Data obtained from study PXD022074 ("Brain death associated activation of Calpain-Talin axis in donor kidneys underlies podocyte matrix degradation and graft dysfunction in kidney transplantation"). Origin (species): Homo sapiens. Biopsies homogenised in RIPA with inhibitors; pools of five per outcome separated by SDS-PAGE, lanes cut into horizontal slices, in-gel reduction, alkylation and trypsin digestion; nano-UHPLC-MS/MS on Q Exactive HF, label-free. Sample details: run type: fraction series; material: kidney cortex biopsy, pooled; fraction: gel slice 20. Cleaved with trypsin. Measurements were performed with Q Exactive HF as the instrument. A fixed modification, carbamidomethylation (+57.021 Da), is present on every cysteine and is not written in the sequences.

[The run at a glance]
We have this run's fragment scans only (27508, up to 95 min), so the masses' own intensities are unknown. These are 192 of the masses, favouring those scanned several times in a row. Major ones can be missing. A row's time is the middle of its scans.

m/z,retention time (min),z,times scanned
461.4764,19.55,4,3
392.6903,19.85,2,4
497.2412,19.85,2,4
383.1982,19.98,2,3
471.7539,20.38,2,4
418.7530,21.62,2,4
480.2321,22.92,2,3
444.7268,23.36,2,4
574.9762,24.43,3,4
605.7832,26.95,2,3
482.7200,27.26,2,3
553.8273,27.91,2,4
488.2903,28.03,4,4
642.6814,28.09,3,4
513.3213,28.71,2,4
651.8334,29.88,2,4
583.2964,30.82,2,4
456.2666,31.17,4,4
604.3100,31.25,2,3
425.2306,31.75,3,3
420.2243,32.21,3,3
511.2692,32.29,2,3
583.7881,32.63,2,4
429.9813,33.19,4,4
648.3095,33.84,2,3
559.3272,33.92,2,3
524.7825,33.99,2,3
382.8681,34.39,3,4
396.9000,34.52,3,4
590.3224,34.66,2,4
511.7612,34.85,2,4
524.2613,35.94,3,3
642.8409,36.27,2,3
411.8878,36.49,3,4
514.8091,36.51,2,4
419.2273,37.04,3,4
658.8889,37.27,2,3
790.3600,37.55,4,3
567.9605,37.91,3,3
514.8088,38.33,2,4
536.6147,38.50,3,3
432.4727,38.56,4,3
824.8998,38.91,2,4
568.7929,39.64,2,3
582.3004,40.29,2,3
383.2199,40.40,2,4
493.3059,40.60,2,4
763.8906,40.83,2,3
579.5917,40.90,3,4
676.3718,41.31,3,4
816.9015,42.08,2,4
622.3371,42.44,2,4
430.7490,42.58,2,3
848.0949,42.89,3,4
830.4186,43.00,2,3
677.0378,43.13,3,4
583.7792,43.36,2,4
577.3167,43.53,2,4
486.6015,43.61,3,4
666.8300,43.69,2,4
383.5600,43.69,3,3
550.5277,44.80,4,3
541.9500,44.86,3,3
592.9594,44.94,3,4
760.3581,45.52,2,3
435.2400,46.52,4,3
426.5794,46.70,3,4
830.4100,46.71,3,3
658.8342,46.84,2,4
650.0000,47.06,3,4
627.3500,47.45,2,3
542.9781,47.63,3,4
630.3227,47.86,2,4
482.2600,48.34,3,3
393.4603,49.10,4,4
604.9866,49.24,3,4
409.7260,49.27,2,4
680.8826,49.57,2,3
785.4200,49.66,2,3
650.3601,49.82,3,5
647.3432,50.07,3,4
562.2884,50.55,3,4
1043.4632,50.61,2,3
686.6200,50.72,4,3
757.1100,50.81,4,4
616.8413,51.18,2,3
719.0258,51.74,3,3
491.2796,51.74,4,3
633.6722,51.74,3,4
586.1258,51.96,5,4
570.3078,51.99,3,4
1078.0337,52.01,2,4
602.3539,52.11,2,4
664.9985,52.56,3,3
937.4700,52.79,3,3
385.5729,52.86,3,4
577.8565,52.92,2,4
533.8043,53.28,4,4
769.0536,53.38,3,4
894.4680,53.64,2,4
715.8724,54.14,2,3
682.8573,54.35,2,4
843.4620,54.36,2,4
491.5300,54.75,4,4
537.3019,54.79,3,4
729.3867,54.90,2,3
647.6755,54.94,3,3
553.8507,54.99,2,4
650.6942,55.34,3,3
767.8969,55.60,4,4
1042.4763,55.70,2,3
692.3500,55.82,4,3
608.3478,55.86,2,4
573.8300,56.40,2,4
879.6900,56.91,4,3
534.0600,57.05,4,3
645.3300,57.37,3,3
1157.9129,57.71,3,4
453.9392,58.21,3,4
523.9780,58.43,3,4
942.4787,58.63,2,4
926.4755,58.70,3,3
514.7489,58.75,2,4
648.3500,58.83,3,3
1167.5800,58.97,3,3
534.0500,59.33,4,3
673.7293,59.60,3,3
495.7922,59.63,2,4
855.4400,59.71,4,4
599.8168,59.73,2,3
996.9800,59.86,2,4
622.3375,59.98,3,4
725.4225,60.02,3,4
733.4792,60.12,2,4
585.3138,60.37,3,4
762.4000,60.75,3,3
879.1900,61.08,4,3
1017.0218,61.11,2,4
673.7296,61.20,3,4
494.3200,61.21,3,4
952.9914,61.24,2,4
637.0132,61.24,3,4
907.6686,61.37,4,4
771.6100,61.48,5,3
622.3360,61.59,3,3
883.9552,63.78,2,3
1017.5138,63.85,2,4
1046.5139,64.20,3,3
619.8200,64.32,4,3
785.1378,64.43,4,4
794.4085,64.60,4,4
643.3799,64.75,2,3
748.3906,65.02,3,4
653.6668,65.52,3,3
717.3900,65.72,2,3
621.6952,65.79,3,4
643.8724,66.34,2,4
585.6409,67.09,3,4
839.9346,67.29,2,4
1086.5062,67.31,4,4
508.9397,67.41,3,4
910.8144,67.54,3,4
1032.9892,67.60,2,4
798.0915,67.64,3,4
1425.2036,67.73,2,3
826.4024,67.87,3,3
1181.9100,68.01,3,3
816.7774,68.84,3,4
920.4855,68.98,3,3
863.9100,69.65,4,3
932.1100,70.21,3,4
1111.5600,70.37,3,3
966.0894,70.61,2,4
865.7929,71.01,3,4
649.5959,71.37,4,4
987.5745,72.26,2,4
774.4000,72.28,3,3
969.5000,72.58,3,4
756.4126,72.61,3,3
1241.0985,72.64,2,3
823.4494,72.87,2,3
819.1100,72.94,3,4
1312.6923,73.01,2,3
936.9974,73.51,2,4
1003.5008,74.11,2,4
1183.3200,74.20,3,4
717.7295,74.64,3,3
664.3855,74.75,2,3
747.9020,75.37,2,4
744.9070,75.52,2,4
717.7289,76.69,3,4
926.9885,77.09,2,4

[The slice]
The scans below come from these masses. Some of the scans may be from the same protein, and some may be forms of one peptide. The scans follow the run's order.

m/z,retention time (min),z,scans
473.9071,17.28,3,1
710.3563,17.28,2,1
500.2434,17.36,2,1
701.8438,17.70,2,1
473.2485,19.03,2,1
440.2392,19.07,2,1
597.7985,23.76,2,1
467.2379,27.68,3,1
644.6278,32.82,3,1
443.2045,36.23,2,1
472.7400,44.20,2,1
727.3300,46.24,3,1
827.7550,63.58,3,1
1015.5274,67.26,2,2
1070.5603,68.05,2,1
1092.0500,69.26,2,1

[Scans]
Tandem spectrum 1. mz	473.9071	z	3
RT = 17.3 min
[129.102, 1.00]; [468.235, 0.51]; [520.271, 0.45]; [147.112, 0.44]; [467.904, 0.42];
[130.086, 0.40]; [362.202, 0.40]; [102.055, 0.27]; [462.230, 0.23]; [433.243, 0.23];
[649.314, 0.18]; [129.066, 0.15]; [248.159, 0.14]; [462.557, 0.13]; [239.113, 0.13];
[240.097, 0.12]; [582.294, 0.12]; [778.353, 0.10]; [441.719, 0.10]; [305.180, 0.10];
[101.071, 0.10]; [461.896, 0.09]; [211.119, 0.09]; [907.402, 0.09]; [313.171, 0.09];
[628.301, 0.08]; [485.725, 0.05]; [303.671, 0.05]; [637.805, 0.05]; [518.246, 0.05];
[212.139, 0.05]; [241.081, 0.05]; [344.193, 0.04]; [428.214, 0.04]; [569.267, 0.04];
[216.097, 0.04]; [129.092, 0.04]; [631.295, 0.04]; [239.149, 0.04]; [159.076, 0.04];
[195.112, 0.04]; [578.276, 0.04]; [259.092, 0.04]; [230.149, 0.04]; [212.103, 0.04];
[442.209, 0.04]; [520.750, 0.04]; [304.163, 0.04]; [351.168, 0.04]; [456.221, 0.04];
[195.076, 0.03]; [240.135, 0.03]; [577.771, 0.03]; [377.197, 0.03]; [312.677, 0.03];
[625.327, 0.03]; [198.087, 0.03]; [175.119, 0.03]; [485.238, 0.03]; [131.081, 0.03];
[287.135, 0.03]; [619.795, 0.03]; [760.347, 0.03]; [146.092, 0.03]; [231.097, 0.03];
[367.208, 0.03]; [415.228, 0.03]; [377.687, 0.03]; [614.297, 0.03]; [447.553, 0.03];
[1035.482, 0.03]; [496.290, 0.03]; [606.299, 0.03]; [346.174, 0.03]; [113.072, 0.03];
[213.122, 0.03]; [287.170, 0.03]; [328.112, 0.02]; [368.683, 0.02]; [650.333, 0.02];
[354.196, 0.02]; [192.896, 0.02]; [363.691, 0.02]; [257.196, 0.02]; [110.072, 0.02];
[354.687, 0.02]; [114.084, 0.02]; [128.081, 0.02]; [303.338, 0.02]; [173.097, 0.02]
Proposed peptides:
* QQKKEEESAGGTK | very high, 99%
Assigned peaks: 147.112: y_1; 248.159: y_2; 305.180: y_3; 362.202: y_4; 433.243: y_5; 520.271: y_6; 649.314: y_7; 778.353: y_8; 907.402: y_9; 1035.482: y_10; 518.246: y_10++; 582.294: y_11++; 129.102: y_1-H2O; 130.086: y_1-NH3; 230.149: y_2-H2O; 287.170: y_3-H2O; 344.193: y_4-H2O; 415.228: y_5-H2O; 631.295: y_7-H2O; 760.347: y_8-H2O; 637.805: y_12-NH3++; 239.113: b_2-H2O; 240.097: b_2-NH3; 367.208: b_3-H2O; 496.290: b_4-NH3; 625.327: b_5-NH3; 312.677: b_5-H2O++; 313.171: b_5-NH3++; 377.197: b_6-H2O++; 377.687: b_6-NH3++; 441.719: b_7-H2O++; 442.209: b_7-NH3++; 485.238: b_8-H2O++; 485.725: b_8-NH3++; 520.750: b_9-H2O++; 577.771: b_11-H2O++; 578.276: b_11-NH3++; 628.301: b_12-H2O++; 101.071: a_1; 467.904: parent-H2O+++; 468.235: parent-NH3+++; 129.066: internal-AG; 131.081: internal-SA-CO; 159.076: internal-SA; 198.087: internal-SAG-H2O; 216.097: internal-SAG; 231.097: internal-EE-CO; 241.081: internal-EE-H2O; 257.196: internal-KK; 259.092: internal-EE; 287.135: internal-AGGT; 102.055: imm(E)

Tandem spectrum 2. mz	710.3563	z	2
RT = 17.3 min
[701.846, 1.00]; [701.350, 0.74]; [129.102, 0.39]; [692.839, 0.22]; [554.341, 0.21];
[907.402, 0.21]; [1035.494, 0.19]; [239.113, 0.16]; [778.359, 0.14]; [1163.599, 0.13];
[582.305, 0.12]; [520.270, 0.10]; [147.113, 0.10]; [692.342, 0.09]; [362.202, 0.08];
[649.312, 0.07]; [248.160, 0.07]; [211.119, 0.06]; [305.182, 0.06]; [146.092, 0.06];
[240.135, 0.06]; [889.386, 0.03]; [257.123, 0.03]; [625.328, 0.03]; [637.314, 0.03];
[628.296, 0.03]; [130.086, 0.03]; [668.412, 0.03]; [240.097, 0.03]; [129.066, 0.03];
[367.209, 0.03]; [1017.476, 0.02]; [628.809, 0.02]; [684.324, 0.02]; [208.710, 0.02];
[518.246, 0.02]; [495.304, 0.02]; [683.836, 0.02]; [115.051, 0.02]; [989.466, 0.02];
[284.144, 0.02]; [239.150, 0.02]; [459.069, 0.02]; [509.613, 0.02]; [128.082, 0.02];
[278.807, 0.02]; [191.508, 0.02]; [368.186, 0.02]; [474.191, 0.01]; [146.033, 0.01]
The same neutral mass as scan 1, at another charge and at about the same time. Recurring here: scan 1's y_4, y_6, y_7, y_8, y_9, y_10, y_10++ and y_11++.
Proposed peptides:
* QQKKEEESAGGTK | very high, 99%
Assigned peaks: 147.113: y_1; 248.160: y_2; 305.182: y_3; 362.202: y_4; 520.270: y_6; 649.312: y_7; 778.359: y_8; 907.402: y_9; 1035.494: y_10; 518.246: y_10++; 1163.599: y_11; 582.305: y_11++; 257.123: b_2; 637.314: b_12++; 129.102: y_1-H2O; 130.086: y_1-NH3; 889.386: y_9-H2O; 1017.476: y_10-H2O; 239.113: b_2-H2O; 240.097: b_2-NH3; 367.209: b_3-H2O; 368.186: b_3-NH3; 495.304: b_4-H2O; 625.328: b_5-NH3; 628.296: b_12-H2O++; 701.350: parent-H2O++; 701.846: parent-NH3++; 115.051: internal-GG; 129.066: internal-AG

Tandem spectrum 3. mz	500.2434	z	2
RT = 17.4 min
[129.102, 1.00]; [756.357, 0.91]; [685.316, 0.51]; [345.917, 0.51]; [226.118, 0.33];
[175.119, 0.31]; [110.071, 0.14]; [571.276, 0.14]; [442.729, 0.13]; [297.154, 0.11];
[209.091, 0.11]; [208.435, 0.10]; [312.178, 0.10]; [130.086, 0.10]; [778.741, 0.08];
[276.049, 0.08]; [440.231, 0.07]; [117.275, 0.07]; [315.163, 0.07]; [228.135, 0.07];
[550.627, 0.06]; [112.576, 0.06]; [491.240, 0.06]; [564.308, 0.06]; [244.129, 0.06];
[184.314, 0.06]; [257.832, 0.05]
Proposed peptides:
* DKANMQHR | very high, 99%
Assigned peaks: 175.119: y_1; 312.178: y_2; 440.231: y_3; 571.276: y_4; 685.316: y_5; 756.357: y_6; 442.729: y_7++; 244.129: b_2; 315.163: b_3; 226.118: b_2-H2O; 297.154: b_3-H2O; 491.240: parent-H2O++; 110.071: imm(H)

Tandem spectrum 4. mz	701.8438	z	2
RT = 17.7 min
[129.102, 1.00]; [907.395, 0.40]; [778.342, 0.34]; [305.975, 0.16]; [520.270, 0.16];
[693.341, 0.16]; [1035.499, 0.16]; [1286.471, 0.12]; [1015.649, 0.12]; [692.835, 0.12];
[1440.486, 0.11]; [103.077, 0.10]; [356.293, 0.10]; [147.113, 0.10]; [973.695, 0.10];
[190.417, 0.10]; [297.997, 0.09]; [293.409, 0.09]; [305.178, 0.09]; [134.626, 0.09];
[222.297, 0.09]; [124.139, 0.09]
Compared with scan 2, the neutral mass is about 17.03 Da lighter. Recurring here: that scan's y_1, y_3, y_6, y_8, y_9 and y_10.
Proposed peptides:
* [Gln->pyro-Glu]-QQKKEEESAGGTK | very high, 99%
Assigned peaks: 147.113: y_1; 305.178: y_3; 520.270: y_6; 778.342: y_8; 907.395: y_9; 1035.499: y_10; 129.102: y_1-H2O; 692.835: parent-H2O++; 693.341: parent-NH3++

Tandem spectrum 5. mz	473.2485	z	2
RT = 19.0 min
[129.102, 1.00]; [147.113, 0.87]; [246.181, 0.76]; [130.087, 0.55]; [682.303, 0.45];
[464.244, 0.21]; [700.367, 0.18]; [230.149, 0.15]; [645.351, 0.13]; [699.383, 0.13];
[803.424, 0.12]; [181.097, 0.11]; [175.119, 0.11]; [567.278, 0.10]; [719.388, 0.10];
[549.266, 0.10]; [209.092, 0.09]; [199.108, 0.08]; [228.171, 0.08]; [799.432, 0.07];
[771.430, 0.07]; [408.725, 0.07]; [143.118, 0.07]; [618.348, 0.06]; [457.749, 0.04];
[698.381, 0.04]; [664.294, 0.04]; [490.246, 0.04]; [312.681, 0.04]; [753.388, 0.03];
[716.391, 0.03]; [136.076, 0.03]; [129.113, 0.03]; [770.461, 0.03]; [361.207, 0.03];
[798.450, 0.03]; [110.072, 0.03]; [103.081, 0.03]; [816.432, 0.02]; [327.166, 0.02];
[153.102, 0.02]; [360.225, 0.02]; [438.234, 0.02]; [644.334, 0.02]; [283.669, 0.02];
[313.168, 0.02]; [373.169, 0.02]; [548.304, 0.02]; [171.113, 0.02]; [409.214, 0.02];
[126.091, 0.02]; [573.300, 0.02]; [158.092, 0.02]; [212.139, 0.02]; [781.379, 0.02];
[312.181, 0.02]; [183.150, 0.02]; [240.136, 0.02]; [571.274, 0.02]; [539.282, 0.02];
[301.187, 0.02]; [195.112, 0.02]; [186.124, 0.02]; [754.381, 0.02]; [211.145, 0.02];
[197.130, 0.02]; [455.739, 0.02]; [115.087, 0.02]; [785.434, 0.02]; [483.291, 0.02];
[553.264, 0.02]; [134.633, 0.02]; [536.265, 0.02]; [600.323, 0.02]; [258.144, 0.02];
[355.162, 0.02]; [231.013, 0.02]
Proposed peptides:
* EPTKEDVK | very high, 99%
Assigned peaks: 147.113: y_1; 246.181: y_2; 361.207: y_3; 490.246: y_4; 618.348: y_5; 719.388: y_6; 816.432: y_7; 408.725: y_7++; 129.102: y_1-H2O; 130.087: y_1-NH3; 228.171: y_2-H2O; 798.450: y_7-H2O; 799.432: y_7-NH3; 209.092: b_2-H2O; 438.234: b_4-H2O; 567.278: b_5-H2O; 682.303: b_6-H2O; 781.379: b_7-H2O; 199.108: a_2; 464.244: parent-H2O++; 212.139: internal-TK-H2O; 230.149: internal-TK; 240.136: internal-KE-H2O; 258.144: internal-KE; 355.162: internal-KED-H2O; 373.169: internal-KED; 571.274: internal-PTKED

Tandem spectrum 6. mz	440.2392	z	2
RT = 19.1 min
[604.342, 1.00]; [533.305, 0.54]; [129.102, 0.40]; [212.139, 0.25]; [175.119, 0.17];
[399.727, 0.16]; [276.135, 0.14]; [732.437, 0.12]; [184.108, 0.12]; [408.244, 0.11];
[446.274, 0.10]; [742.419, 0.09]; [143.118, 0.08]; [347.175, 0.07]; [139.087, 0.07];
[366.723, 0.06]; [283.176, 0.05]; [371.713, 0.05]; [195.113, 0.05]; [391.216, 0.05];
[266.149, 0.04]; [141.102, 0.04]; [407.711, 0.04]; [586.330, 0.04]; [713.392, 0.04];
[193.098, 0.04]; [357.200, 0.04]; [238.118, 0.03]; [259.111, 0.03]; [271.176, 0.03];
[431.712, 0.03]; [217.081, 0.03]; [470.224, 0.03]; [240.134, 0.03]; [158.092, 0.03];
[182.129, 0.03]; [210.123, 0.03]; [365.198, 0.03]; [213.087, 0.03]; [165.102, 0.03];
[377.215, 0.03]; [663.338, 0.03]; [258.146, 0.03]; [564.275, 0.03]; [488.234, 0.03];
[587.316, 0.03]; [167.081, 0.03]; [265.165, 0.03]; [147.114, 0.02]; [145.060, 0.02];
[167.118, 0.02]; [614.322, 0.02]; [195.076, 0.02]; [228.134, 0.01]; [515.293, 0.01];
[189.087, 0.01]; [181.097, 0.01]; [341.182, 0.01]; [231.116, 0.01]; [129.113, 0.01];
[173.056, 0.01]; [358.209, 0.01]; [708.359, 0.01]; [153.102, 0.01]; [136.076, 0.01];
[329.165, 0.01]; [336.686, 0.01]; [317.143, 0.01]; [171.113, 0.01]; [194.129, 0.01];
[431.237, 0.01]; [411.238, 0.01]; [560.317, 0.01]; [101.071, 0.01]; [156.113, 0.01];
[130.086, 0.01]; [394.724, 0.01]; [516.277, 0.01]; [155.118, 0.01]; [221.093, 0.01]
Proposed peptides:
* M[Oxidation]KASGTLR | very high, 99%
Assigned peaks: 175.119: y_1; 446.274: y_4; 533.305: y_5; 604.342: y_6; 732.437: y_7; 366.723: y_7++; 276.135: b_2; 347.175: b_3; 158.092: y_1-NH3; 271.176: y_2-NH3; 515.293: y_5-H2O; 516.277: y_5-NH3; 586.330: y_6-H2O; 587.316: y_6-NH3; 358.209: y_7-NH3++; 212.139: b_2-CH4SO; 259.111: b_2-NH3; 283.176: b_3-CH4SO; 329.165: b_3-H2O; 408.244: parent-CH4SO++; 431.237: parent-H2O++; 145.060: internal-SG; 317.143: internal-ASGT; 129.113: imm(R)

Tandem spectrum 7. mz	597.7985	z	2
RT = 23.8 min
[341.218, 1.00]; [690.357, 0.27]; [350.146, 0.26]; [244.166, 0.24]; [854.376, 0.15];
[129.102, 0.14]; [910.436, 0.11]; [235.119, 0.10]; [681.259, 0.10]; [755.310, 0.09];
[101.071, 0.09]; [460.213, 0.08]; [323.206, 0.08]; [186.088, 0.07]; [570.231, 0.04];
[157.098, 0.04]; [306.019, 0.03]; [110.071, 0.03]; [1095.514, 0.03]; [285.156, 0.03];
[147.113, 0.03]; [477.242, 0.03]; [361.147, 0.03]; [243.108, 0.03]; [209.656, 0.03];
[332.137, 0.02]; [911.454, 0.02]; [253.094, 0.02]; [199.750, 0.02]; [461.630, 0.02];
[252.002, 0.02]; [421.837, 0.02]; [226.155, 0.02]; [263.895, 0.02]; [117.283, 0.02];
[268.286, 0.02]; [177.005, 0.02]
Proposed peptides:
* VGQGYPHDPPK | very high, 99%
Assigned peaks: 147.113: y_1; 244.166: y_2; 341.218: y_3; 690.357: y_6; 910.436: y_8; 1095.514: y_10; 157.098: b_2; 285.156: b_3; 854.376: b_8; 226.155: y_2-H2O; 323.206: y_3-H2O; 129.102: a_2; 186.088: internal-GQ; 235.119: internal-PH; 243.108: internal-GQG; 253.094: internal-HD; 350.146: internal-PHD; 101.071: imm(Q); 110.071: imm(H)

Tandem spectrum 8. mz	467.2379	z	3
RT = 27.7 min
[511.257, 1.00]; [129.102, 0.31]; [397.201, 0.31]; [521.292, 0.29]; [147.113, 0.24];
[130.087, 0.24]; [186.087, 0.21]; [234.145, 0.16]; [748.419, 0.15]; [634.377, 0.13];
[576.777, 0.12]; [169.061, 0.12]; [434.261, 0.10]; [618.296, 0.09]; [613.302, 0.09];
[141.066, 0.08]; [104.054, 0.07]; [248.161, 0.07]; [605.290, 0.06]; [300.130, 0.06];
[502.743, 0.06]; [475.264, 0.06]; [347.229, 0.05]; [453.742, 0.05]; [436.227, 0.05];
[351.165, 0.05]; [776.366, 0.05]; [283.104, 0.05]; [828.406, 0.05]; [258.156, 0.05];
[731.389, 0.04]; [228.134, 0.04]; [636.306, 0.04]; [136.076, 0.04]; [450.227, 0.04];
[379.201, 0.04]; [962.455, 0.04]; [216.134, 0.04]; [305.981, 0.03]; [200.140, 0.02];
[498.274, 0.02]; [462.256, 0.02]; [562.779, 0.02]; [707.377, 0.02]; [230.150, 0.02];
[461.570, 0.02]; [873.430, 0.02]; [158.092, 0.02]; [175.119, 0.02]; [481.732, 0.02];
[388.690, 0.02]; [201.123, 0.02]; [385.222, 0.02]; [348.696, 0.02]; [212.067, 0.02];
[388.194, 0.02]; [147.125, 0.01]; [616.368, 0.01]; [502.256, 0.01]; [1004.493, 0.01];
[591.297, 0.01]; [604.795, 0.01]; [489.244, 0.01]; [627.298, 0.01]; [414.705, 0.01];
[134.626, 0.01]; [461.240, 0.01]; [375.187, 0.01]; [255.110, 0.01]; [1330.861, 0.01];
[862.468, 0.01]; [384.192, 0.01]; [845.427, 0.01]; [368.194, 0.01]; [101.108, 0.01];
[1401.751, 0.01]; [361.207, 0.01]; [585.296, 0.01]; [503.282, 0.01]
Proposed peptides:
* RTTRYDIDMTK | very high, 99%
Assigned peaks: 147.113: y_1; 248.161: y_2; 379.201: y_3; 258.156: b_2; 397.201: b_6++; 453.742: b_7++; 511.257: b_8++; 576.777: b_9++; 627.298: b_10++; 129.102: y_1-H2O; 130.087: y_1-NH3; 230.150: y_2-H2O; 562.779: y_9-H2O++; 613.302: y_10-H2O++; 498.274: b_4-NH3; 776.366: b_6-NH3; 388.194: b_6-H2O++; 388.690: b_6-NH3++; 502.256: b_8-H2O++; 502.743: b_8-NH3++; 618.296: b_10-H2O++; 101.108: imm(K); 104.054: imm(M); 136.076: imm(Y)
Likely co-fragmented peptide: ANNLSSLSK (2+), giving 186.087: b_2; 234.145: y_2; 300.130: b_3; 347.229: y_3; 434.261: y_4; 521.292: y_5; 634.377: y_6; 748.419: y_7; 862.468: y_8

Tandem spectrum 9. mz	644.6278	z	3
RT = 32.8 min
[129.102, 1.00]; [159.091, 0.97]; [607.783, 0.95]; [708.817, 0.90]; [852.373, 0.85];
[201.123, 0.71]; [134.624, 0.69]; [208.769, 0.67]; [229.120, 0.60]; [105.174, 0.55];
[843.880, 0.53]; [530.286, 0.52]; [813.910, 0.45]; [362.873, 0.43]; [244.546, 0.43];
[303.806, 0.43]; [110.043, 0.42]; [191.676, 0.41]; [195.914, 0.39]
Proposed peptides:
* VEWTSDTVDNEHMGRR | low, 60%
* none of these | low, 40%
Assigned peaks: 607.783: y_10++; 708.817: y_12++; 852.373: y_14++; 229.120: b_2; 843.880: y_14-NH3++; 201.123: a_2; 159.091: imm(W)

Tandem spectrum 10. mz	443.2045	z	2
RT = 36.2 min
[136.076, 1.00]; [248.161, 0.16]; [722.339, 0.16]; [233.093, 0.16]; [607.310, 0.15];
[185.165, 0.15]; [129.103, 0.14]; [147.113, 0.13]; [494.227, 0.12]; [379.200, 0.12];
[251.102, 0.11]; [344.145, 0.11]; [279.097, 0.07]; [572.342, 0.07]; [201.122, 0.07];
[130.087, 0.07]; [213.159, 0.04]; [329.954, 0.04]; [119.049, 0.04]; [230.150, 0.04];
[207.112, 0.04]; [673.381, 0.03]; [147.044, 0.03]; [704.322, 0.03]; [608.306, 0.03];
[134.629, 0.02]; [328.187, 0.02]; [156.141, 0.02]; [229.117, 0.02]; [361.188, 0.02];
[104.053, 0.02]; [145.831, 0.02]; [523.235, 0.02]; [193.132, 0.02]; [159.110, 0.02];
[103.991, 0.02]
Compared with scan 8, this peptide measures about 514.30 Da lighter. The peaks in common include scan 8's y_1, y_2 and y_3.
Proposed peptides:
* YDIDMTK | very high, 99%
Assigned peaks: 147.113: y_1; 248.161: y_2; 379.200: y_3; 494.227: y_4; 607.310: y_5; 722.339: y_6; 279.097: b_2; 129.103: y_1-H2O; 130.087: y_1-NH3; 230.150: y_2-H2O; 361.188: y_3-H2O; 704.322: y_6-H2O; 251.102: a_2; 201.122: internal-DI-CO; 229.117: internal-DI; 344.145: internal-DID; 104.053: imm(M); 136.076: imm(Y)

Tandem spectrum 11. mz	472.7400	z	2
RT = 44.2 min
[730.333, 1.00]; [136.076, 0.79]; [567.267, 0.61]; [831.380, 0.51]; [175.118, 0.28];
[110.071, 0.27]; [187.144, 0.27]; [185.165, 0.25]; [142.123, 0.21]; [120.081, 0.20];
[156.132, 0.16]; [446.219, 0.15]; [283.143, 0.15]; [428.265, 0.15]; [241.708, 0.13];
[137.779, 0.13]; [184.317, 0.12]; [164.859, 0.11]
Proposed peptides:
* LTYFNMR | high, 90%
Assigned peaks: 175.118: y_1; 567.267: y_4; 730.333: y_5; 831.380: y_6; 187.144: a_2; 120.081: imm(F); 136.076: imm(Y)

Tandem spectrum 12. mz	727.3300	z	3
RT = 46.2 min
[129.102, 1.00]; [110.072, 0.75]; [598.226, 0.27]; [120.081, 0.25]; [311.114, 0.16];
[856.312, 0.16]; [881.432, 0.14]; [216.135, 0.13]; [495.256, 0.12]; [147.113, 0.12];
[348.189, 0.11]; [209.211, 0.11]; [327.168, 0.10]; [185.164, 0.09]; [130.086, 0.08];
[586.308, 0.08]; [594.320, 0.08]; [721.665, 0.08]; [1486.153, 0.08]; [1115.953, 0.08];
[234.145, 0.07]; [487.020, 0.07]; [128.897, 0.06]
Proposed peptides:
* [Acetyl]-MHSEAEESKEVATDVFNSK | very high, 99%
Assigned peaks: 147.113: y_1; 234.145: y_2; 348.189: y_3; 495.256: y_4; 594.320: y_5; 881.432: y_8; 311.114: b_2; 598.226: b_5; 856.312: b_7; 129.102: y_1-H2O; 130.086: y_1-NH3; 216.135: y_2-H2O; 721.665: parent-NH3+++; 110.072: imm(H); 120.081: imm(F)

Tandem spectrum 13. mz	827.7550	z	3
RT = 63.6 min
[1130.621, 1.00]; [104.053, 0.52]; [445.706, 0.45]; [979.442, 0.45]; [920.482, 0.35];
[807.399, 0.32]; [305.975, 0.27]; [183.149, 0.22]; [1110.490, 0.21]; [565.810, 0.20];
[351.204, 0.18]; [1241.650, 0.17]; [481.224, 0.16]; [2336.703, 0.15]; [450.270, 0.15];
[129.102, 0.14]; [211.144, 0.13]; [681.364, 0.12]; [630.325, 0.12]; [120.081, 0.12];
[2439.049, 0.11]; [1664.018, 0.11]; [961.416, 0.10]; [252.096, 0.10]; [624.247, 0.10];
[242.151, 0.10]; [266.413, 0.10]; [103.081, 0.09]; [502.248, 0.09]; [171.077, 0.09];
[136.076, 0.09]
Proposed peptides:
* DSFKAGGSASAMLQPLLDNQVGFK | high, 90%
Assigned peaks: 351.204: y_3; 450.270: y_4; 807.399: y_7; 920.482: y_8; 1130.621: y_10; 565.810: y_10++; 979.442: b_11; 1110.490: b_12; 129.102: y_1-H2O; 1241.650: y_11-NH3; 445.706: b_10-H2O++; 481.224: b_11-H2O++; 183.149: internal-PL-CO; 211.144: internal-PL; 242.151: internal-LQ; 104.053: imm(M); 120.081: imm(F)

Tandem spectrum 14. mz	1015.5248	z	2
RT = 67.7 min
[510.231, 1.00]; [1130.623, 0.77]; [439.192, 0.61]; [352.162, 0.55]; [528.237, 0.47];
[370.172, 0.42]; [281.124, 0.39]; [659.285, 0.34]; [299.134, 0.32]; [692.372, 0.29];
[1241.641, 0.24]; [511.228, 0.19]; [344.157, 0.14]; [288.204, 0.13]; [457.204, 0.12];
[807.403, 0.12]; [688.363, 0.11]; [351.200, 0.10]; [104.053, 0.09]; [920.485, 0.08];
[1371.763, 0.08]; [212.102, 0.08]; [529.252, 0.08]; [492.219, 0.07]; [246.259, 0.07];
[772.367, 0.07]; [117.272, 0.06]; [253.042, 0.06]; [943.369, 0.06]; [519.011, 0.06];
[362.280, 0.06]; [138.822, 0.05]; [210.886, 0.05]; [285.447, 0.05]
Relative to scan 13, the neutral mass is about 451.21 Da lighter. Shared peaks include scan 13's y_3, y_7, y_8 and y_10. Shifted by that mass: scan 13's b_11 to 528.237 (b_7 here), b_12 to 659.285 (b_8 here).
Proposed peptides:
* [Delta:H(2)C(2)]-AGGSASAMLQPLLDNQVGFK | high, 90%
Assigned peaks: 351.200: y_3; 692.372: y_6; 807.403: y_7; 920.485: y_8; 1130.623: y_10; 1371.763: y_12; 212.102: b_3; 299.134: b_4; 370.172: b_5; 457.204: b_6; 528.237: b_7; 659.285: b_8; 772.367: b_9; 1241.641: y_11-NH3; 281.124: b_4-H2O; 352.162: b_5-H2O; 439.192: b_6-H2O; 510.231: b_7-H2O; 104.053: imm(M)

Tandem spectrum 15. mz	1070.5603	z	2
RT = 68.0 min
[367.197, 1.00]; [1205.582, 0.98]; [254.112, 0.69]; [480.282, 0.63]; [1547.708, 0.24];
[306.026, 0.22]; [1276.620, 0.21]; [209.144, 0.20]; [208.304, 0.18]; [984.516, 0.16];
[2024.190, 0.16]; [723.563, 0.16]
Proposed peptides:
* [Acetyl]-PGGLLLGDVAPNFEANTTVGR | high, 90%
Assigned peaks: 1205.582: y_11; 1276.620: y_12; 254.112: b_3; 367.197: b_4; 480.282: b_5

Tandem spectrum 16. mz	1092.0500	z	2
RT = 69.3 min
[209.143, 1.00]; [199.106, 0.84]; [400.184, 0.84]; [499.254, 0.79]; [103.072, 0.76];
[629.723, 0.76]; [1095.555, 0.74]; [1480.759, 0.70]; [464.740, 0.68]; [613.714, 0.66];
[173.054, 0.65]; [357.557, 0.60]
Proposed peptides:
* [Delta:H(2)C(2)]-TASNVEEAFINTAKEIYEK | very low, 35%
* none of these | moderate, 65%
Assigned peaks: 1095.555: y_9; 199.106: b_2; 400.184: b_4; 499.254: b_5

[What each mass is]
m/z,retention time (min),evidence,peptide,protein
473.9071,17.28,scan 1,QQKKEEESAGGTK,UBE2M
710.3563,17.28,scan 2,QQKKEEESAGGTK,UBE2M
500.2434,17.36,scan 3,DKANMQHR,HNRNPH1 (or a close relative)
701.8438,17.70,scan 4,[Gln->pyro-Glu]-QQKKEEESAGGTK,UBE2M
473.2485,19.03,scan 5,EPTKEDVK,MRPL58
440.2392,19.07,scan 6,M[Oxidation]KASGTLR,RPL18A
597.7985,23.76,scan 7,VGQGYPHDPPK,UBE2M
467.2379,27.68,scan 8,RTTRYDIDMTK,NDUFS8
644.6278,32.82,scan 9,VEWTSDTVDNEHMGRR (uncertain),"PPP1R11, if the peptide is right"
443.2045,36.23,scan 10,YDIDMTK,NDUFS8
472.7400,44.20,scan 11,LTYFNMR,HPGDS
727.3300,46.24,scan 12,[Acetyl]-MHSEAEESKEVATDVFNSK,TNFAIP8
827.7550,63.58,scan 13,DSFKAGGSASAMLQPLLDNQVGFK,PSMB1
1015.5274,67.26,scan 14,[Delta:H(2)C(2)]-AGGSASAMLQPLLDNQVGFK,PSMB1
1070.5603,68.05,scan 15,[Acetyl]-PGGLLLGDVAPNFEANTTVGR,PRDX6
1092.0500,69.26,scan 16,[Delta:H(2)C(2)]-TASNVEEAFINTAKEIYEK (only a guess),"RAB2A, if the peptide is right"

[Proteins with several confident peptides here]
- Scans 1, 2, 4 and 7: 2 peptides of NEDD8-conjugating enzyme Ubc12 (UBE2M, P61081). These scans cover residues 9-21 and 82-92 of its 183 residues.
- Scans 8 and 10: 2 peptides of NADH dehydrogenase [ubiquinone] iron-sulfur protein 8, mitochondrial (NDUFS8, O00217). These scans cover residues 139-149 of its 210 residues.
- Scans 13 and 14: 2 peptides of Proteasome subunit beta type-1 (PSMB1, P20618). These scans cover residues 161-184 of its 241 residues.